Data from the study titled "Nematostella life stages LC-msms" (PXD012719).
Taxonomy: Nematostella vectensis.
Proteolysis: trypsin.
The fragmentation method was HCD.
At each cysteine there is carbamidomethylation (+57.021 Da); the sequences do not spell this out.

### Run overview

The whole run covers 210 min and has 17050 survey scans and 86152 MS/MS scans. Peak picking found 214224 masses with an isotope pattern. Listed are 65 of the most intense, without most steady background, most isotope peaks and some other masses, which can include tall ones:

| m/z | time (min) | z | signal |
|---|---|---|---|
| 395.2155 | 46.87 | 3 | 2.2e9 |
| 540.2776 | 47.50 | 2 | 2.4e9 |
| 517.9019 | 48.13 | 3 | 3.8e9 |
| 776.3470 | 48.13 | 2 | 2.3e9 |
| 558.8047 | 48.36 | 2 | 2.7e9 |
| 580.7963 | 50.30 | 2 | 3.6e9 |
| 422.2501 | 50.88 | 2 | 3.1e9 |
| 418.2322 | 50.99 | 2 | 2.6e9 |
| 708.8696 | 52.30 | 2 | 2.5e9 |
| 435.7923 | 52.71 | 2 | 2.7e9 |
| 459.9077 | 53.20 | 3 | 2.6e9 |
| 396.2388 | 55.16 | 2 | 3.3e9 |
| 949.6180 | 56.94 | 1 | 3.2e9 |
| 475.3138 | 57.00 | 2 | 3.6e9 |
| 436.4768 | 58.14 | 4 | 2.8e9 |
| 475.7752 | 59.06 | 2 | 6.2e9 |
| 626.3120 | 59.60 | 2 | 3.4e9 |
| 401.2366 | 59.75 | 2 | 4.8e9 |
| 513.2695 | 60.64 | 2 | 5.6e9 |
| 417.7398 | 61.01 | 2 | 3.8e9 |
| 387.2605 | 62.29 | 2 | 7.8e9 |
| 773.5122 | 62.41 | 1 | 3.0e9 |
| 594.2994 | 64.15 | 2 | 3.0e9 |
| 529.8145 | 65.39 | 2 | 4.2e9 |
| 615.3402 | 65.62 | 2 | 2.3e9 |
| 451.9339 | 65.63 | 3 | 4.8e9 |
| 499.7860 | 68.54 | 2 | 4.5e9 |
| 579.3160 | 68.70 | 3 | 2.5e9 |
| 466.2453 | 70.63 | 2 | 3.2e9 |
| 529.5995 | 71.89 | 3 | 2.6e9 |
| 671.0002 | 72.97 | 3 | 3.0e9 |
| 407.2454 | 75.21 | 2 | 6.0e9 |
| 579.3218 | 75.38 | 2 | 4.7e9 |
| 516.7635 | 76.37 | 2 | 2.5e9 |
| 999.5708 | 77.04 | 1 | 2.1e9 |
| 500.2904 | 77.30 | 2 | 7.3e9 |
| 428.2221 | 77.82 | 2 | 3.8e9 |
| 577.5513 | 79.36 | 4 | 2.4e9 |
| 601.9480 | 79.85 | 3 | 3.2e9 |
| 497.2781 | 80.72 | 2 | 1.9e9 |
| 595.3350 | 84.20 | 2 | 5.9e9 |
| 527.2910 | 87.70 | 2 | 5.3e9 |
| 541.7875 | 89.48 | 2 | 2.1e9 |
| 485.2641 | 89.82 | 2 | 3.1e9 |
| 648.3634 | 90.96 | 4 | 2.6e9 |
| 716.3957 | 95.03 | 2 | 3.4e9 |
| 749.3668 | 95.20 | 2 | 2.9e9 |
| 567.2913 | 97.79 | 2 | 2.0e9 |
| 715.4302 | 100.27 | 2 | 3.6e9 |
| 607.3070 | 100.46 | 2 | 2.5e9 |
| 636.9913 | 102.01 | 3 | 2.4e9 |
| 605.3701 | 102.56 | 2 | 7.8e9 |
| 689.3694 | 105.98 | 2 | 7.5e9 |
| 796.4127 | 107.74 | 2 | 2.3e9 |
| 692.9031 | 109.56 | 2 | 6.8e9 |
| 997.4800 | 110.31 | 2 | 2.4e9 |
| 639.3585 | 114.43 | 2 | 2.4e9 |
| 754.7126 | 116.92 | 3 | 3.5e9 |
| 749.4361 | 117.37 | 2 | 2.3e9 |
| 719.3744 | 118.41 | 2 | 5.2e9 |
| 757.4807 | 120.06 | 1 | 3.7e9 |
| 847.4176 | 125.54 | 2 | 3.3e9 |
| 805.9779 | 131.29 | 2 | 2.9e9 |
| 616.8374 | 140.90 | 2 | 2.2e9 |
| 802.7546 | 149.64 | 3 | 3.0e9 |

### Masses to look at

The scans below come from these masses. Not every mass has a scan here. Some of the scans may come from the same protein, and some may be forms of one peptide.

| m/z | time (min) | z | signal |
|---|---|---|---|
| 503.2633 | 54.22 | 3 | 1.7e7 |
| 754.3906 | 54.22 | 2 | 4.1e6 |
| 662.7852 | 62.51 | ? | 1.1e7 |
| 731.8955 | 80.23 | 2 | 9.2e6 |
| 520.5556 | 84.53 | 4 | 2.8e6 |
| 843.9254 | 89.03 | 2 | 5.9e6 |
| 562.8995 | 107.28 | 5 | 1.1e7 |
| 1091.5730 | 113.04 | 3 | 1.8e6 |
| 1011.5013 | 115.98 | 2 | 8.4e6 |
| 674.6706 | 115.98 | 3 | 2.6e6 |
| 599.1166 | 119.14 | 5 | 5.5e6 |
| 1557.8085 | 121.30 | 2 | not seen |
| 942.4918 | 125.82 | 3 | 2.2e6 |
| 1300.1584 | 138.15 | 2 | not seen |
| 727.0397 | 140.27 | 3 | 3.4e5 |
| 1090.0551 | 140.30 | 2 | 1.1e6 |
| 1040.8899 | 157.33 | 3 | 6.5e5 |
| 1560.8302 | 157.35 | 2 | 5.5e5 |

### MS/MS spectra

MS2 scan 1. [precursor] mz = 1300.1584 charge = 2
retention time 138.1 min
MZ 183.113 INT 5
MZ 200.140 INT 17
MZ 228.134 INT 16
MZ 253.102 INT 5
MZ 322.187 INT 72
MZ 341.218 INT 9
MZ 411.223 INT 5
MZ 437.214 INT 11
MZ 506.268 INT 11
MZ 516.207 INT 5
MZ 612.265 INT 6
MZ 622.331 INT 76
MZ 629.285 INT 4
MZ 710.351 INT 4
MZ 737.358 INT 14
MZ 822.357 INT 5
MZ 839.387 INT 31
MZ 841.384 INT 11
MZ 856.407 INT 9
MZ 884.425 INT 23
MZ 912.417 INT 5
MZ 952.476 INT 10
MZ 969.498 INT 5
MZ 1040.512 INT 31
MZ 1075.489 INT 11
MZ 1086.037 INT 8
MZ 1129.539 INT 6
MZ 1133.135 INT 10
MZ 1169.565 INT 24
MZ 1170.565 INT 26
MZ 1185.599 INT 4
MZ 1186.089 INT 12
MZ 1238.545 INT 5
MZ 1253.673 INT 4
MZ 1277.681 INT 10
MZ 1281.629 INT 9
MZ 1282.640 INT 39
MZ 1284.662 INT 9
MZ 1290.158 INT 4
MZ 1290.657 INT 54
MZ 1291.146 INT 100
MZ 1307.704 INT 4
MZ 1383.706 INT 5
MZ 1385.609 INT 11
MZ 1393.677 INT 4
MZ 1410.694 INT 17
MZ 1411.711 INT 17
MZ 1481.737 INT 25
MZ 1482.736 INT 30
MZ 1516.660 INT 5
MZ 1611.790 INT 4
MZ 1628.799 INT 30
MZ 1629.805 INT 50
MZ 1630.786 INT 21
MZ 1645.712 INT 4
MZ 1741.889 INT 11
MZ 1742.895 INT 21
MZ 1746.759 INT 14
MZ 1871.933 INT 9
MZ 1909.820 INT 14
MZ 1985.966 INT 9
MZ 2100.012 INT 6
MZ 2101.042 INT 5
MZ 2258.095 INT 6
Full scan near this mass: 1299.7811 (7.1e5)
What each peak is: 322.187 = y2, 437.214 = y3, 622.331 = y5, 737.358 = y6, 884.425 = y7, 1040.512 = y9, 1169.565 = y10, 1282.640 = y11, 1410.694 = y12, 1481.737 = y13, 1628.799 = y14, 1741.889 = y15, 1185.599 = y21++, 228.134 = b2, 341.218 = b3, 856.407 = b8, 969.498 = b9, 1393.677 = y12-NH3, 1611.790 = y14-NH3, 411.223 = b4-NH3, 710.351 = b7-NH3, 839.387 = b8-NH3, 952.476 = b9-NH3, 1411.711 = b13-NH3, 2258.095 = b21-H2O, 200.140 = a2, 1290.158 = prec-H2O++, 1170.565 = y10 iso1, 1290.657 = prec-H2O++ iso1, 1482.736 = y13 iso1, 1629.805 = y14 iso1, 1742.895 = y15 iso1
Peptide call: QVLSANNEIFAQIEGVFDGKDFR isolated at M+2, probability 60% / QVLSANN[+0.9840]EIFAQIEGVFDGKDFR isolated at M+1, probability 30%
Source protein: Hypoxia up-regulated protein 1 (NEMVEDRAFT_v1g172038, A7SM46)

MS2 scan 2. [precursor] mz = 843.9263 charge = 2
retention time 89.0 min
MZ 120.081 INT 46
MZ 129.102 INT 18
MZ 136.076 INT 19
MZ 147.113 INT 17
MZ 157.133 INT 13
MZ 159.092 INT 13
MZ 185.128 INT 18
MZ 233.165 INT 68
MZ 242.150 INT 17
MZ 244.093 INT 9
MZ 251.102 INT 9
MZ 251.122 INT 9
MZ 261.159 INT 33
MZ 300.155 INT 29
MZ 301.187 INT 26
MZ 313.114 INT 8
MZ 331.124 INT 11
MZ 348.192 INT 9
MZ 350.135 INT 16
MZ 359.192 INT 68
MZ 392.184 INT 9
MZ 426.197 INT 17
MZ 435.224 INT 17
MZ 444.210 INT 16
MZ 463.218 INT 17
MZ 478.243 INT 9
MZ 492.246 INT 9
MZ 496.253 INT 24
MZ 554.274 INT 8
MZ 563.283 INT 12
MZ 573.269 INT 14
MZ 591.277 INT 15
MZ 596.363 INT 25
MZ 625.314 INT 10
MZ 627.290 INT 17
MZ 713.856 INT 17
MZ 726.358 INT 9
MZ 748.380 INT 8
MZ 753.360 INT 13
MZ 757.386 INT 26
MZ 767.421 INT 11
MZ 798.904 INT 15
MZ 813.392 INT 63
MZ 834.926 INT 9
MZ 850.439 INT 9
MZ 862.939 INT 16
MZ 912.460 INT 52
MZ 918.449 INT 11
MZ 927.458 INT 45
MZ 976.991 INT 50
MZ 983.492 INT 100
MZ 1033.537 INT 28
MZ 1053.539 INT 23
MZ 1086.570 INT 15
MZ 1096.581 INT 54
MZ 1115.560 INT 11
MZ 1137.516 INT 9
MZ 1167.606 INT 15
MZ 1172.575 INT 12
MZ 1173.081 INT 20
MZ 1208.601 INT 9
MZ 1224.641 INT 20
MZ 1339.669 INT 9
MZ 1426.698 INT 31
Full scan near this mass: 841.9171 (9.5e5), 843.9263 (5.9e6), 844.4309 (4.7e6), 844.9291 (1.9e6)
What each peak is: 147.113 = y1, 359.192 = y3, 496.253 = y4, 627.290 = y5, 726.358 = y6, 813.392 = y7, 912.460 = y8, 983.492 = y9, 1096.581 = y10, 1224.641 = y12, 1339.669 = y13, 1426.698 = y14, 713.856 = y14++, 261.159 = b2, 348.192 = b3, 463.218 = b4, 591.277 = b6, 129.102 = y1-H2O, 478.243 = y4-H2O, 573.269 = b6-H2O, 757.386 = b8-H2O, 233.165 = a2, 435.224 = a4, 563.283 = a6, 834.926 = prec-H2O++, 157.133 = internal AL-CO, 185.128 = internal AL, 242.150 = internal GAL, 244.093 = internal DGA, 331.124 = internal SDGA, 350.135 = internal FSD, 120.081 = F immonium
Peptide call: LFSDGALAVSVMHPDK, probability 99%
Source protein: Hypoxia up-regulated protein 1 (NEMVEDRAFT_v1g172038, A7SM46)

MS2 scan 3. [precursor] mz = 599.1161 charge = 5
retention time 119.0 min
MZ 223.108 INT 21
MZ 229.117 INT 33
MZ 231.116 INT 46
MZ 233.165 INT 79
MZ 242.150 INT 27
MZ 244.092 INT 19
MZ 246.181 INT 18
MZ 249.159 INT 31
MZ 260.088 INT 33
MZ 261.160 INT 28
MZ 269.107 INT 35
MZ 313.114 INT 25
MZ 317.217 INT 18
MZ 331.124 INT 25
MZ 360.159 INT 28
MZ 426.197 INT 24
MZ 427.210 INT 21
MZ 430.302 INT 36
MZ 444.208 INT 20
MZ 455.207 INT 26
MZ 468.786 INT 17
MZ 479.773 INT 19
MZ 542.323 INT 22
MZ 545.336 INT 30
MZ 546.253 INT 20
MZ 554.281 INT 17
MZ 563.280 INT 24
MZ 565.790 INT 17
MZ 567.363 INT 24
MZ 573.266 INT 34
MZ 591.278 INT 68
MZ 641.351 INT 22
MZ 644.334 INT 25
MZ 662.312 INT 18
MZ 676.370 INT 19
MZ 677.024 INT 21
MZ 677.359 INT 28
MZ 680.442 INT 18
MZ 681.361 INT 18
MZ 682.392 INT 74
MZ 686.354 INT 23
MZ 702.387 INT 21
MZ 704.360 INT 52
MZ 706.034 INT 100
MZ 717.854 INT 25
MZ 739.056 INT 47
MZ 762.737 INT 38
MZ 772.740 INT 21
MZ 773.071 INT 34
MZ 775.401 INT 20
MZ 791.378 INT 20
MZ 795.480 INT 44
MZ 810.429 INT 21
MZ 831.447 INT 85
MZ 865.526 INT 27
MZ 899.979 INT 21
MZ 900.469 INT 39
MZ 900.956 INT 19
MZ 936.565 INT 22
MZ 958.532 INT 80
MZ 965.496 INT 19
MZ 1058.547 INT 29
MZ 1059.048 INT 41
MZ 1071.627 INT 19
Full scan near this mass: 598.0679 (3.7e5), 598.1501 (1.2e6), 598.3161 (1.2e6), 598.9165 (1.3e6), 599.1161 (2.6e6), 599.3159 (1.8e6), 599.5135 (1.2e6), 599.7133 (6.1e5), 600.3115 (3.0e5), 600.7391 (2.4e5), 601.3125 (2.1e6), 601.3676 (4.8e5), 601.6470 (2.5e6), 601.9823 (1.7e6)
What each peak is: 317.217 = y3, 430.302 = y4, 545.336 = y5, 682.392 = y6, 795.480 = y7, 958.532 = y8, 479.773 = y8++, 1071.627 = y9, 831.447 = y14++, 899.979 = y15++, 965.496 = y16++, 677.024 = y17+++, 1058.547 = y18++, 706.034 = y18+++, 739.056 = y19+++, 762.737 = y20+++, 261.160 = b2, 591.278 = b6, 704.360 = b7, 775.401 = b8, 573.266 = b6-H2O, 686.354 = b7-H2O, 233.165 = a2, 563.280 = a6, 676.370 = a7, 229.117 = internal DL, 231.116 = internal VM, 242.150 = internal GAL, 244.092 = internal DGA, 260.088 = internal SDG, 269.107 = internal MH, 331.124 = internal SDGA, 455.207 = internal SVMH, 677.359 = y17+++ iso1, 1059.048 = y18++ iso1
Peptide call: LFSDGALAVSVMHPDKSYIYLHDLLGK isolated at M+2, probability 99%
Source protein: Hypoxia up-regulated protein 1 (NEMVEDRAFT_v1g172038, A7SM46)

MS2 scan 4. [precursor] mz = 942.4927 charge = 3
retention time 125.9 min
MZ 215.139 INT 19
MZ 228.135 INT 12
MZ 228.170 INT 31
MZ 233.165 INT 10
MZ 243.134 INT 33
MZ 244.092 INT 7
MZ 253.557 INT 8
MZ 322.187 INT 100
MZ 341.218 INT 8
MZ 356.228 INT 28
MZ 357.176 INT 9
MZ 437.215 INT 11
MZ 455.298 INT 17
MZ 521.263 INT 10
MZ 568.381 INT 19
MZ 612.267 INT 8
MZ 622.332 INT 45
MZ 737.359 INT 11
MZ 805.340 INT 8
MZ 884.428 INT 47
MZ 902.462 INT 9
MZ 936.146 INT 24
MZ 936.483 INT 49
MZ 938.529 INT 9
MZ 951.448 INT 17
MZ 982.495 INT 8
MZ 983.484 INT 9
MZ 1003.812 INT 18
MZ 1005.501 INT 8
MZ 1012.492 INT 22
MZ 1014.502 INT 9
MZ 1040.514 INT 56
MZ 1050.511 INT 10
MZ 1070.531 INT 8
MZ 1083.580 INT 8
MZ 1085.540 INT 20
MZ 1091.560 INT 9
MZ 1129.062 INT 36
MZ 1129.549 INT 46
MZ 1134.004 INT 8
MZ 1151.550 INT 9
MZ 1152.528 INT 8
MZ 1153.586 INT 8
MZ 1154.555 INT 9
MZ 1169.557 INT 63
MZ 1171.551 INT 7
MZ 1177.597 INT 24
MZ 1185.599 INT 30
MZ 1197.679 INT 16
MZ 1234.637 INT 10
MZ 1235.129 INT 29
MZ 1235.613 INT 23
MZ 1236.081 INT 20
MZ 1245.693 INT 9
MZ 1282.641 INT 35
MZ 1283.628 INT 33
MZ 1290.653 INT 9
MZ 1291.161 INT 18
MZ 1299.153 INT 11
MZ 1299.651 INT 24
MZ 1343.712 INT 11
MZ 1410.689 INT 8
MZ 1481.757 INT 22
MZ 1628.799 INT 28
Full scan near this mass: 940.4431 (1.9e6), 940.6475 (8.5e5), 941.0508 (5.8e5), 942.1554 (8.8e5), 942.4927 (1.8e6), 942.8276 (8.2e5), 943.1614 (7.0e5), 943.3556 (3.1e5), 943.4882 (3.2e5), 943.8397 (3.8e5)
What each peak is: 322.187 = y2, 437.215 = y3, 622.332 = y5, 737.359 = y6, 884.428 = y7, 983.484 = y8, 1040.514 = y9, 1169.557 = y10, 1282.641 = y11, 1410.689 = y12, 1481.757 = y13, 1628.799 = y14, 1085.540 = y19++, 1129.062 = y20++, 1185.599 = y21++, 1235.129 = y22++, 1299.153 = y23++, 228.170 = b2, 356.228 = b3, 455.298 = b4, 568.381 = b5, 1083.580 = b10, 1343.712 = b12, 1151.550 = y10-H2O, 1152.528 = y10-NH3, 1290.653 = y23-NH3++, 936.146 = prec-H2O+++, 936.483 = prec-NH3+++, 215.139 = internal EI-CO, 228.135 = internal QV, 243.134 = internal EI, 244.092 = internal NE, 341.218 = internal QVL, 357.176 = internal NEI, 1291.161 = y23-NH3++ iso1, 1299.651 = y23++ iso1
Peptide call: VKQVLSANNEIFAQIEGVFDGKDFR isolated at M+1, probability 99%
Source protein: Hypoxia up-regulated protein 1 (NEMVEDRAFT_v1g172038, A7SM46)

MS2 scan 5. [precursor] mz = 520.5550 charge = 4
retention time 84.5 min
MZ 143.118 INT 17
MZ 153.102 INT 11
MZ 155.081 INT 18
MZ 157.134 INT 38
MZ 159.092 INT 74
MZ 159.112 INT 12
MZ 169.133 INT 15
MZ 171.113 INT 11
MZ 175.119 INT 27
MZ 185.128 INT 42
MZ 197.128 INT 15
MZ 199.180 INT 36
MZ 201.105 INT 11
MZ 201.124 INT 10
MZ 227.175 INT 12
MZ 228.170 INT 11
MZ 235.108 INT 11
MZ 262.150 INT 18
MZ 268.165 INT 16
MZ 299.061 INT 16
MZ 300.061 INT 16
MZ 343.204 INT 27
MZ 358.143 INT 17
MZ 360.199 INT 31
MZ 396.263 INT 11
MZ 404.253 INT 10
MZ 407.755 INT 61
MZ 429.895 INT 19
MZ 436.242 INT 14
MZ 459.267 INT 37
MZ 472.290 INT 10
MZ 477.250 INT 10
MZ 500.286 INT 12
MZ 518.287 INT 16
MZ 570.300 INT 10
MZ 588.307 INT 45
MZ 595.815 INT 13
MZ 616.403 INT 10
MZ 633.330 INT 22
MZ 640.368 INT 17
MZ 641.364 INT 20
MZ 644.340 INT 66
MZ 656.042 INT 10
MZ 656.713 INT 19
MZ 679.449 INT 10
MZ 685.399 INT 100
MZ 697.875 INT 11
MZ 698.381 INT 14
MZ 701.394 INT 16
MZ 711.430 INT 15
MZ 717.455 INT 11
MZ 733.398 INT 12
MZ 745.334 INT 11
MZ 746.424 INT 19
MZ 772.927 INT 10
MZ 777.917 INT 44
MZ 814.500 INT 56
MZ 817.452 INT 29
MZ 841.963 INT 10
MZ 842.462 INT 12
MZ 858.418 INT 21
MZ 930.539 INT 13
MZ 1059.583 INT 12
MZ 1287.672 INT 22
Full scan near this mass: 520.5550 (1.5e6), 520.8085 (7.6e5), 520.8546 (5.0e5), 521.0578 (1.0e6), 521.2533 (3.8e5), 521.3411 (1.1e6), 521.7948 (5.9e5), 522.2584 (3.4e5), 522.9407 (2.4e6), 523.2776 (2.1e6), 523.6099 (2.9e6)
What each peak is: 175.119 = y1, 262.150 = y2, 633.330 = y5, 817.452 = y7, 930.539 = y8, 1059.583 = y9, 595.815 = y10++, 1287.672 = y11, 644.340 = y11++, 429.895 = y11+++, 777.917 = y14++, 841.963 = y15++, 656.042 = y18+++, 185.128 = b2, 679.449 = b7, 157.134 = a2, 268.165 = internal PGI, 358.143 = internal PME, 396.263 = internal KPGI, 842.462 = y15++ iso1
Peptide call: IAIVKPGIPMEIALNKESR, probability 99%
Source protein: Hypoxia up-regulated protein 1 (NEMVEDRAFT_v1g172038, A7SM46)

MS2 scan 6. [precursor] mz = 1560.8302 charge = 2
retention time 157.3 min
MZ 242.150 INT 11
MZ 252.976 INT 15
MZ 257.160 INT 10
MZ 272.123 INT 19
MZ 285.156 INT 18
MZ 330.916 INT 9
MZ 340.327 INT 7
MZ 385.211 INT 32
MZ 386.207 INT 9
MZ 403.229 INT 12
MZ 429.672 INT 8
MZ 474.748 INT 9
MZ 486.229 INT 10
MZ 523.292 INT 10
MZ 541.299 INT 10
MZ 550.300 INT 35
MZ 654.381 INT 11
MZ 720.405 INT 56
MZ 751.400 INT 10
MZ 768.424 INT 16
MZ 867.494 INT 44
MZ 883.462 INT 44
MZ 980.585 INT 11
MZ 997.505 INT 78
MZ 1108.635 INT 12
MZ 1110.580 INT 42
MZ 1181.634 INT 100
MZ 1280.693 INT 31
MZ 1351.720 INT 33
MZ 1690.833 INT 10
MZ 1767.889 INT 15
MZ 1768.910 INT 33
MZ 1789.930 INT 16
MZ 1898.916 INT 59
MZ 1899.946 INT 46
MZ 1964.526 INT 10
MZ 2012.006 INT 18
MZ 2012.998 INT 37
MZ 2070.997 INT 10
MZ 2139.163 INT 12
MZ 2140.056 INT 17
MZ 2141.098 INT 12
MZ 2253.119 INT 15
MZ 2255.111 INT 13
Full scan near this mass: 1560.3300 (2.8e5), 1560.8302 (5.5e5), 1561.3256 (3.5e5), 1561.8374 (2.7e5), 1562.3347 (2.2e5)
What each peak is: 403.229 = y3, 550.300 = y4, 720.405 = y6, 883.462 = y7, 997.505 = y8, 1110.580 = y9, 1181.634 = y10, 1280.693 = y11, 1351.720 = y12, 1767.889 = y16, 1898.916 = y17, 2012.006 = y18, 2140.056 = y19, 272.123 = b3, 385.211 = b4, 541.299 = b6, 654.381 = b7, 768.424 = b8, 867.494 = b9, 980.585 = b10, 1108.635 = b11, 1768.910 = b17, 257.160 = y2-H2O, 386.207 = y3-NH3, 523.292 = b6-H2O, 751.400 = b8-NH3, 242.150 = internal LQ, 285.156 = internal GLN, 2012.998 = y18 iso1
Peptide call: AAELVGLNVLQIMNSNTAVALNYGLFQQK isolated at M+1, probability 98%
Source protein: Hypoxia up-regulated protein 1 (NEMVEDRAFT_v1g172038, A7SM46)

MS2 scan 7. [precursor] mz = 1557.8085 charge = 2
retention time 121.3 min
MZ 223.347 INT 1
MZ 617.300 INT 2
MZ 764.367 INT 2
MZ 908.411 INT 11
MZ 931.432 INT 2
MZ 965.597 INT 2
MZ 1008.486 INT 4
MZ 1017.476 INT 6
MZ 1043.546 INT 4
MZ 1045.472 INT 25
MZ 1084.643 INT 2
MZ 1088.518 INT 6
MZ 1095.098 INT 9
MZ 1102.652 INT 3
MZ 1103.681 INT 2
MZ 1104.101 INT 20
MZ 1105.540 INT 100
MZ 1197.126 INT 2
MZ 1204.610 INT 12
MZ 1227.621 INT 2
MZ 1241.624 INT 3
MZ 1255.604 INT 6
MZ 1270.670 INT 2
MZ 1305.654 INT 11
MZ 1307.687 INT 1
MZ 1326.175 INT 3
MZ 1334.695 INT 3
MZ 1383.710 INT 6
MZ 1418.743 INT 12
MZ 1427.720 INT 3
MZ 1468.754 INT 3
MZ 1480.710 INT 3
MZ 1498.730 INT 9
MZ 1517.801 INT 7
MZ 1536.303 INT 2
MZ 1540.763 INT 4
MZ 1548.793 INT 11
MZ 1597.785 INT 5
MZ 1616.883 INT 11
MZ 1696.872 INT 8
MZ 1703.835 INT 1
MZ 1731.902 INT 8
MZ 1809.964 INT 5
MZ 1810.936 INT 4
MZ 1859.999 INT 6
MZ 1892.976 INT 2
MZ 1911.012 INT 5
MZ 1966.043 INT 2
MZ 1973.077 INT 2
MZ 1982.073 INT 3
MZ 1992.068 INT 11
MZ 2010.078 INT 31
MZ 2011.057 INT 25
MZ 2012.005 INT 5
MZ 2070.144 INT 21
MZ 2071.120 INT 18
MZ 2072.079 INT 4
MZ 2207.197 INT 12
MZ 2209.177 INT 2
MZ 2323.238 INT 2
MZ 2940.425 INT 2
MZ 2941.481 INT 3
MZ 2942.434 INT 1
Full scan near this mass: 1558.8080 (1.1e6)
What each peak is: 617.300 = y5, 764.367 = y6, 1008.486 = y8, 1105.540 = y9, 1204.610 = y10, 1305.654 = y11, 1418.743 = y12, 1517.801 = y13, 1616.883 = y14, 1731.902 = y15, 1859.999 = y16, 1973.077 = y17, 2070.144 = y18, 2207.197 = y19, 1104.101 = y19++, 1197.126 = y21++, 1270.670 = y22++, 1334.695 = y23++, 1427.720 = y25++, 908.411 = b8, 1045.472 = b9, 1255.604 = b11, 1383.710 = b12, 1498.730 = b13, 1597.785 = b14, 1696.872 = b15, 1809.964 = b16, 1911.012 = b17, 2010.078 = b18, 1088.518 = y9-NH3, 1095.098 = y19-H2O++, 1326.175 = y23-NH3++, 1480.710 = b13-H2O, 1892.976 = b17-H2O, 1992.068 = b18-H2O, 1017.476 = a9, 1227.621 = a11, 1982.073 = a18, 1548.793 = prec-H2O++
Peptide call: FIGEQFADHPIKDVVLTVPPFFNQAER, probability 99%
Source protein: Hypoxia up-regulated protein 1 (NEMVEDRAFT_v1g172038, A7SM46)

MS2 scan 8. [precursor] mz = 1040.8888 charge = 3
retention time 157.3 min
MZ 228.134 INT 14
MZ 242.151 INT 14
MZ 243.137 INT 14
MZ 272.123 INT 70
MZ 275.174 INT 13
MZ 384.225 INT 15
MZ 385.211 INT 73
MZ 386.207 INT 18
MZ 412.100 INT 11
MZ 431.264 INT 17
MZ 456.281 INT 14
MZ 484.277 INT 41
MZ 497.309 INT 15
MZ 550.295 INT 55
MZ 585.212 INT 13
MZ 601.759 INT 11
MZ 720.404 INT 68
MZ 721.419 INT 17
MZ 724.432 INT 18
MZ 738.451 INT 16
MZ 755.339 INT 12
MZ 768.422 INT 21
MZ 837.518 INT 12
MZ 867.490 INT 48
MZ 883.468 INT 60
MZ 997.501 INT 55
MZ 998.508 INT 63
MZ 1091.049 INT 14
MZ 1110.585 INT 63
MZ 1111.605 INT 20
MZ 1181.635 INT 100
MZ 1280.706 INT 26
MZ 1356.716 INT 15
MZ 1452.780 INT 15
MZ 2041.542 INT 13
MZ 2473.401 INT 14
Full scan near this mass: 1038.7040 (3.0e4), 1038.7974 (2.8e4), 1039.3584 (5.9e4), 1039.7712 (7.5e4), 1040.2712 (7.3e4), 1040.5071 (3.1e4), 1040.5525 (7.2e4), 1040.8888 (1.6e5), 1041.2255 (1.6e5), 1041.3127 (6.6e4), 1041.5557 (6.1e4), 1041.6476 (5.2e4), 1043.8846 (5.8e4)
What each peak is: 275.174 = y2, 550.295 = y4, 720.404 = y6, 883.468 = y7, 997.501 = y8, 1110.585 = y9, 1181.635 = y10, 1280.706 = y11, 1452.780 = y13, 272.123 = b3, 385.211 = b4, 484.277 = b5, 768.422 = b8, 867.490 = b9, 386.207 = y3-NH3, 456.281 = a5, 228.134 = internal LN, 242.151 = internal LQ, 384.225 = internal VGLN, 998.508 = y8 iso1
Peptide call: AAELVGLNVLQIMNSNTAVALNYGLFQQK isolated at M+1, probability 80% / AAELVGLNVLQIMN[+0.9840]SNTAVALNYGLFQQK, probability 5% / AAELVGLNVLQIMNSN[+0.9840]TAVALNYGLFQQK, probability 5%
Source protein: Hypoxia up-regulated protein 1 (NEMVEDRAFT_v1g172038, A7SM46)

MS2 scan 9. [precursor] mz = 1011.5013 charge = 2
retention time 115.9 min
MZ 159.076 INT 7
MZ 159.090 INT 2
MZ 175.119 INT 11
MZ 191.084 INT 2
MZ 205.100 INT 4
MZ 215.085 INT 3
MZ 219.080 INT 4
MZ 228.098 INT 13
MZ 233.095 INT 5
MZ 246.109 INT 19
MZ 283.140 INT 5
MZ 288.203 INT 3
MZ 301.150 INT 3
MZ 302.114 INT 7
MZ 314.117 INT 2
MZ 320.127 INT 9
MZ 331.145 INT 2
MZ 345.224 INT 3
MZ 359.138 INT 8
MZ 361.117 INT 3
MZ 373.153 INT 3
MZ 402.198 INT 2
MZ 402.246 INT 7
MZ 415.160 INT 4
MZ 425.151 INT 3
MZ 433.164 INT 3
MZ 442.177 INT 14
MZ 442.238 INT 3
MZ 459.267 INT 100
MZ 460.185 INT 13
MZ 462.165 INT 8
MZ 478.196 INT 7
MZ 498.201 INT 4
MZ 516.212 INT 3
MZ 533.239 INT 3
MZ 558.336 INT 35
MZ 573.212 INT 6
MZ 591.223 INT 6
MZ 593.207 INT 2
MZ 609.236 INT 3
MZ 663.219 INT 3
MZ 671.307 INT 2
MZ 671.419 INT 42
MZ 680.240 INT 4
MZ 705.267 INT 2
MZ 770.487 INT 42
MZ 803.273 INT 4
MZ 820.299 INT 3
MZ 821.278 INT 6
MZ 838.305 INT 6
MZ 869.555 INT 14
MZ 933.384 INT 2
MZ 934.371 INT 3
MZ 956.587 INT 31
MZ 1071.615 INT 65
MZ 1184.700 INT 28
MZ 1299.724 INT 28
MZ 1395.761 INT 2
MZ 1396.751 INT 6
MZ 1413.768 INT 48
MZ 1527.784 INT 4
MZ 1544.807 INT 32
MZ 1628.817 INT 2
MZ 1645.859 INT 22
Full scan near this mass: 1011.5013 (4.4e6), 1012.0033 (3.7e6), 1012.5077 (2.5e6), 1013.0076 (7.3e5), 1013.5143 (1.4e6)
What each peak is: 175.119 = y1, 288.203 = y2, 345.224 = y3, 402.246 = y4, 459.267 = y5, 558.336 = y6, 671.419 = y7, 770.487 = y8, 869.555 = y9, 956.587 = y10, 1071.615 = y11, 1184.700 = y12, 1299.724 = y13, 1413.768 = y14, 1544.807 = y15, 1645.859 = y16, 159.076 = b2, 246.109 = b3, 478.196 = b5, 609.236 = b6, 838.305 = b8, 442.238 = y5-NH3, 1395.761 = y14-H2O, 1396.751 = y14-NH3, 1527.784 = y15-NH3, 1628.817 = y16-NH3, 228.098 = b3-H2O, 359.138 = b4-H2O, 460.185 = b5-H2O, 591.223 = b6-H2O, 705.267 = b7-H2O, 820.299 = b8-H2O, 821.278 = b8-NH3, 933.384 = b9-H2O, 934.371 = b9-NH3, 191.084 = internal SM-CO, 205.100 = internal MT-CO, 215.085 = internal MT-H2O, 219.080 = internal SM, 233.095 = internal MT, 320.127 = internal SMT, 361.117 = internal MND, 462.165 = internal TMND
Peptide call: SASMTMNDIDSVVLVGGGIR, probability 99%
Source protein: Hypoxia up-regulated protein 1 (NEMVEDRAFT_v1g172038, A7SM46)

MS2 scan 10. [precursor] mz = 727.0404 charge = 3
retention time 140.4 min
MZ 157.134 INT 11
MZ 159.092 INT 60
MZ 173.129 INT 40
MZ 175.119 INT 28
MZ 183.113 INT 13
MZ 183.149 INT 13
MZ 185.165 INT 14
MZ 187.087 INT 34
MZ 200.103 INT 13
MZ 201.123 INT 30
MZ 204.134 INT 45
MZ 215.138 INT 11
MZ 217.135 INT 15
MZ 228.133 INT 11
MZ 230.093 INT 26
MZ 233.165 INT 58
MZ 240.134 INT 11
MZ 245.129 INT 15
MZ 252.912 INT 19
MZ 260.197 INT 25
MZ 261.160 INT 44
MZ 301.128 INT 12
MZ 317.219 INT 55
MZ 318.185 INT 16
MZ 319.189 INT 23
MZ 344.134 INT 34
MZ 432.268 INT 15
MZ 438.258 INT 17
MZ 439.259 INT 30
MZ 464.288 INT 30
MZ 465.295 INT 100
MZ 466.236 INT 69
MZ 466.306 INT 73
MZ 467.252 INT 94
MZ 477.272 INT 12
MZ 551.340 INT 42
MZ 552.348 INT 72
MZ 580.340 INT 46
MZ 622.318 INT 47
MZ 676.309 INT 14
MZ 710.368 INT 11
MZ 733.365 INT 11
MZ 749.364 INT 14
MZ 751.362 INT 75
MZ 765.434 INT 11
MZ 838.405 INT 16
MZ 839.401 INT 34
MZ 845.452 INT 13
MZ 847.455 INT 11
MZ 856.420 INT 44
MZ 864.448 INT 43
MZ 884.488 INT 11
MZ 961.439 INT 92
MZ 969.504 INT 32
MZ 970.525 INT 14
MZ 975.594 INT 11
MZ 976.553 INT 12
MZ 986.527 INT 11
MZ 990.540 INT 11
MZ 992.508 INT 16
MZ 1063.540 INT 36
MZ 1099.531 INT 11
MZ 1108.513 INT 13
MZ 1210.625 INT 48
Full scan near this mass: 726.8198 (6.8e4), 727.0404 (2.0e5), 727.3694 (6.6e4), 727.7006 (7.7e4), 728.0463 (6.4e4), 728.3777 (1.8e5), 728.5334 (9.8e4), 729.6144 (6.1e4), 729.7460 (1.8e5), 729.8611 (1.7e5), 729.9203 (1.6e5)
What each peak is: 204.134 = y2, 466.236 = y4, 622.318 = y6, 751.362 = y7, 864.448 = y8, 992.508 = y9, 1063.540 = y10, 1210.625 = y11, 228.133 = b2, 856.420 = b8, 969.504 = b9, 733.365 = y7-H2O, 838.405 = b8-H2O, 839.401 = b8-NH3, 1099.531 = b10-NH3
Peptide call: QVLSANNEIFAQIEGVFDGK, probability 99%
Source protein: Hypoxia up-regulated protein 1 (NEMVEDRAFT_v1g172038, A7SM46)

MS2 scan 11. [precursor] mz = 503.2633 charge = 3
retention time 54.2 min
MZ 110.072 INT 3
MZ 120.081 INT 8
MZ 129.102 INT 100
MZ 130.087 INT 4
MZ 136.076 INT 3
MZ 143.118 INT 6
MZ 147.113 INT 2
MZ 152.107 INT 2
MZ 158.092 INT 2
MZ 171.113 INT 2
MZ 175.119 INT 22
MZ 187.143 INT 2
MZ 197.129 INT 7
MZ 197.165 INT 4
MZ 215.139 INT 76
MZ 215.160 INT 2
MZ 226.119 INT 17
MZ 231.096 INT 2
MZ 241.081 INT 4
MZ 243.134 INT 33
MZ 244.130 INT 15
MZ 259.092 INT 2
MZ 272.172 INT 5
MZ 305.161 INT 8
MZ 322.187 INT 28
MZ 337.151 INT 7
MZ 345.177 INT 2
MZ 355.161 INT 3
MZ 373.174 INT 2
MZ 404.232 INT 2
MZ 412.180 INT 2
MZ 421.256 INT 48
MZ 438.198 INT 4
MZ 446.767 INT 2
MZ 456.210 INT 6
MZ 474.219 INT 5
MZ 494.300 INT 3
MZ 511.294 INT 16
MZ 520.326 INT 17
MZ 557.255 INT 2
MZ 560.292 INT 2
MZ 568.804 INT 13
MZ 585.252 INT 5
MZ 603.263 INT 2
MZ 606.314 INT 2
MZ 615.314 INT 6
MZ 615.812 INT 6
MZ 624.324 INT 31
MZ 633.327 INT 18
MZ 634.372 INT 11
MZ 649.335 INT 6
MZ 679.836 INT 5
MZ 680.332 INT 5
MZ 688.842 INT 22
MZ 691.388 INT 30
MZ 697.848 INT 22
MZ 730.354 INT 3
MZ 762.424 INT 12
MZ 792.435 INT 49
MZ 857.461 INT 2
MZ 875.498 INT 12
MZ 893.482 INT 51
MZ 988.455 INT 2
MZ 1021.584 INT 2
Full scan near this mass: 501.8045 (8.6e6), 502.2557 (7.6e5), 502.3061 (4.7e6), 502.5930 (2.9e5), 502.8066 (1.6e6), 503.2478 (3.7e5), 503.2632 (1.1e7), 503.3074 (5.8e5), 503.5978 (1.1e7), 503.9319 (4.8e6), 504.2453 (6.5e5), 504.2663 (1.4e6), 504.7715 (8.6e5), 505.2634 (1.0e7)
What each peak is: 175.119 = y1, 322.187 = y2, 421.256 = y3, 520.326 = y4, 634.372 = y5, 691.388 = y6, 792.435 = y7, 893.482 = y8, 1021.584 = y9, 511.294 = y9++, 568.804 = y10++, 633.327 = y11++, 697.848 = y12++, 243.134 = b2, 988.455 = b9, 158.092 = y1-NH3, 305.161 = y2-NH3, 404.232 = y3-NH3, 560.292 = y10-NH3++, 624.324 = y11-H2O++, 688.842 = y12-H2O++, 215.139 = a2, 231.096 = internal EE-CO, 241.081 = internal EE-H2O, 244.130 = internal DK, 259.092 = internal EE, 345.177 = internal DKT, 355.161 = internal EDK-H2O, 373.174 = internal EDK, 474.219 = internal EDKT, 120.081 = F immonium
Peptide call: LEEDKTTGNVVFR, probability 99%
Source protein: Hypoxia up-regulated protein 1 (NEMVEDRAFT_v1g172038, A7SM46)

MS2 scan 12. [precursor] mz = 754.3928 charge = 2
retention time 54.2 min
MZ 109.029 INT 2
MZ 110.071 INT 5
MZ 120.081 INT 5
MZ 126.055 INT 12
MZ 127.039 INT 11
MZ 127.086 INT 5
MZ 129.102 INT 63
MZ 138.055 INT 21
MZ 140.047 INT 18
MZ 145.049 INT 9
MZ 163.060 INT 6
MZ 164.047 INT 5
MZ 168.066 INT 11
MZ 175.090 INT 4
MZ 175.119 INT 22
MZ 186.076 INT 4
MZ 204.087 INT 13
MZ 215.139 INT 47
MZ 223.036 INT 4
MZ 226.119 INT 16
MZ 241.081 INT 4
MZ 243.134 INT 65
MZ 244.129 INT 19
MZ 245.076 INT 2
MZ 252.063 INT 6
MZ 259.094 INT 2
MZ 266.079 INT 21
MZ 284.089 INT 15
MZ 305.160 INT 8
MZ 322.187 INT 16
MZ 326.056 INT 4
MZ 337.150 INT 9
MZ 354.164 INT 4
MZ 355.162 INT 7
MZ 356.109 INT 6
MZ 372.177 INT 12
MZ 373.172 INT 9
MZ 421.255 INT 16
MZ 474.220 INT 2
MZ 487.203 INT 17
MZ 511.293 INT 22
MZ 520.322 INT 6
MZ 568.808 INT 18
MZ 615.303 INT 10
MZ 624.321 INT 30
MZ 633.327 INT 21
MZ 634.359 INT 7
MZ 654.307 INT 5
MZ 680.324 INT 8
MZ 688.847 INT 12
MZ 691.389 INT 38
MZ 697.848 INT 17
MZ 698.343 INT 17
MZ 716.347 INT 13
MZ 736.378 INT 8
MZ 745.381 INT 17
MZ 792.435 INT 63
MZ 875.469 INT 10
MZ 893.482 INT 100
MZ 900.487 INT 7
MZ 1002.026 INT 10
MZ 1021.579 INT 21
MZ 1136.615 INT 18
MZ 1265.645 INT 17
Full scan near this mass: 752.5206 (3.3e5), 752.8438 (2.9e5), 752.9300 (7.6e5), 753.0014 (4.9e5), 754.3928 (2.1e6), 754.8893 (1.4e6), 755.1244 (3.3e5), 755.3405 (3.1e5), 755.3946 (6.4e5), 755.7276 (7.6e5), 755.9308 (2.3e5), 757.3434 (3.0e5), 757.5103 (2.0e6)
Same neutral mass as scan 11, in a different charge state and at about the same time. The peaks in common include that scan's y6, y7, y8, y9, y9++, y10++, y11++ and y12++.
What each peak is: 175.119 = y1, 322.187 = y2, 421.255 = y3, 520.322 = y4, 691.389 = y6, 792.435 = y7, 893.482 = y8, 1021.579 = y9, 511.293 = y9++, 1136.615 = y10, 568.808 = y10++, 1265.645 = y11, 633.327 = y11++, 697.848 = y12++, 243.134 = b2, 372.177 = b3, 487.203 = b4, 615.303 = b5, 716.347 = b6, 305.160 = y2-NH3, 875.469 = y8-H2O, 624.321 = y11-H2O++, 688.847 = y12-H2O++, 354.164 = b3-H2O, 215.139 = a2, 745.381 = prec-H2O++, 241.081 = internal EE-H2O, 244.129 = internal DK, 245.076 = internal ED, 259.094 = internal EE, 355.162 = internal EDK-H2O, 373.172 = internal EDK, 474.220 = internal EDKT, 120.081 = F immonium
Peptide call: LEEDKTTGNVVFR, probability 99%
Source protein: Hypoxia up-regulated protein 1 (NEMVEDRAFT_v1g172038, A7SM46)

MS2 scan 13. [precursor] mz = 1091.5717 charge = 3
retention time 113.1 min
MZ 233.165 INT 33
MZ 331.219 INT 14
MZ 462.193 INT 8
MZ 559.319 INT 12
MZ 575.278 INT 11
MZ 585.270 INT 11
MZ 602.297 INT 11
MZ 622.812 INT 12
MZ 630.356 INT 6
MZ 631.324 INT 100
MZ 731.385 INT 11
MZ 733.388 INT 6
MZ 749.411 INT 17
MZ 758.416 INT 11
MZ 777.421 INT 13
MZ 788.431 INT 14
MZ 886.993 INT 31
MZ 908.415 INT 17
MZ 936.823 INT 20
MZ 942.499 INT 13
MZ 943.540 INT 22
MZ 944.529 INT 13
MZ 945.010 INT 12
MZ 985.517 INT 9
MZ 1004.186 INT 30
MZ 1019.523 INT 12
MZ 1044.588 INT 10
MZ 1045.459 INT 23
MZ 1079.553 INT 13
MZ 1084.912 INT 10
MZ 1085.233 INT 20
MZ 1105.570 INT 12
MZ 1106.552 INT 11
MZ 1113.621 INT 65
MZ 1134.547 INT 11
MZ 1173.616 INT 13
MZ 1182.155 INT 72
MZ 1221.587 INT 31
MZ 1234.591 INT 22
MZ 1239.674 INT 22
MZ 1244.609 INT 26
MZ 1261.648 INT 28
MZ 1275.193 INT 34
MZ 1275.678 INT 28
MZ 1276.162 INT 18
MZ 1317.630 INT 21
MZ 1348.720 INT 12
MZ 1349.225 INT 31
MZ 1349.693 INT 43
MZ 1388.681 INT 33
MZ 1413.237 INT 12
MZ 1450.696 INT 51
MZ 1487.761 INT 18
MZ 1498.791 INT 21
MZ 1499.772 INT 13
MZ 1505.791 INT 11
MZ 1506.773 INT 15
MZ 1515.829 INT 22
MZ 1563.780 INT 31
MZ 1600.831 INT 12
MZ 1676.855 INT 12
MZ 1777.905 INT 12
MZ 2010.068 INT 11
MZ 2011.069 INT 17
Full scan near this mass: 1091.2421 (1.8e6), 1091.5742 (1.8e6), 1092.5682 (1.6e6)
What each peak is: 331.219 = y2, 1261.648 = y10, 631.324 = y10++, 731.385 = y12++, 886.993 = y15++, 1113.621 = y19++, 1182.155 = y20++, 1239.674 = y21++, 1275.193 = y22++, 1348.720 = y23++, 1505.791 = y26++, 1004.186 = y26+++, 575.278 = b5, 908.415 = b8, 1045.459 = b9, 2010.068 = b18, 1244.609 = y10-NH3, 622.812 = y10-NH3++, 233.165 = a2, 1084.912 = prec-H2O+++, 1085.233 = prec-NH3+++, 1349.225 = y23++ iso1, 2011.069 = b18 iso1
Peptide call: FIGEQFADHPIKDVVLTVPPFFNQAERR isolated at M+2, probability 90%
Source protein: Hypoxia up-regulated protein 1 (NEMVEDRAFT_v1g172038, A7SM46)

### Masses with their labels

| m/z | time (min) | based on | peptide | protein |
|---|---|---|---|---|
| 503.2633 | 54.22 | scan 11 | LEEDKTTGNVVFR | Hypoxia up-regulated protein 1 (A7SM46) |
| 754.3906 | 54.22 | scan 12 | LEEDKTTGNVVFR | Hypoxia up-regulated protein 1 (A7SM46) |
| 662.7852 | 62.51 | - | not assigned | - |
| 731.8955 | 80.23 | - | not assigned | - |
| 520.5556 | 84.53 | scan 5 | IAIVKPGIPMEIALNKESR | Hypoxia up-regulated protein 1 (A7SM46) |
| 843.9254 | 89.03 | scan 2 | LFSDGALAVSVMHPDK | Hypoxia up-regulated protein 1 (A7SM46) |
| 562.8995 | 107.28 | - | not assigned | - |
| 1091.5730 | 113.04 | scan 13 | FIGEQFADHPIKDVVLTVPPFFNQAERR isolated at M+2 | Hypoxia up-regulated protein 1 (A7SM46) |
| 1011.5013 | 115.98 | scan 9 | SASMTMNDIDSVVLVGGGIR | Hypoxia up-regulated protein 1 (A7SM46) |
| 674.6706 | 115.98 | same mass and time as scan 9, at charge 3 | SASMTMNDIDSVVLVGGGIR | Hypoxia up-regulated protein 1 (A7SM46) |
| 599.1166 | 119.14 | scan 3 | LFSDGALAVSVMHPDKSYIYLHDLLGK isolated at M+2 | Hypoxia up-regulated protein 1 (A7SM46) |
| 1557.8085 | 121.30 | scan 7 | FIGEQFADHPIKDVVLTVPPFFNQAER | Hypoxia up-regulated protein 1 (A7SM46) |
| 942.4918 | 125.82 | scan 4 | VKQVLSANNEIFAQIEGVFDGKDFR isolated at M+1 | Hypoxia up-regulated protein 1 (A7SM46) |
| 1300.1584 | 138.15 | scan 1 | QVLSANNEIFAQIEGVFDGKDFR isolated at M+2 (uncertain) | Hypoxia up-regulated protein 1 (A7SM46) |
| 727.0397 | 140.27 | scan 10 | QVLSANNEIFAQIEGVFDGK | Hypoxia up-regulated protein 1 (A7SM46) |
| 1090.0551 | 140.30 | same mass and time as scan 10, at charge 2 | QVLSANNEIFAQIEGVFDGK | Hypoxia up-regulated protein 1 (A7SM46) |
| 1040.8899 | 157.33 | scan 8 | AAELVGLNVLQIMNSNTAVALNYGLFQQK isolated at M+1 (uncertain) | Hypoxia up-regulated protein 1 (A7SM46) |
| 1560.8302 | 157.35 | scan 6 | AAELVGLNVLQIMNSNTAVALNYGLFQQK isolated at M+1 | Hypoxia up-regulated protein 1 (A7SM46) |

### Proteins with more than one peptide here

- Scans 1, 2, 3, 4, 5, 6, 7, 8, 9, 10, 11, 12 and 13: 11 peptides of Hypoxia up-regulated protein 1 (NEMVEDRAFT_v1g172038, A7SM46). These scans cover residues 41-59, 74-100, 119-131, 153-180, 185-213, 312-336 and 365-384 of its 938 residues.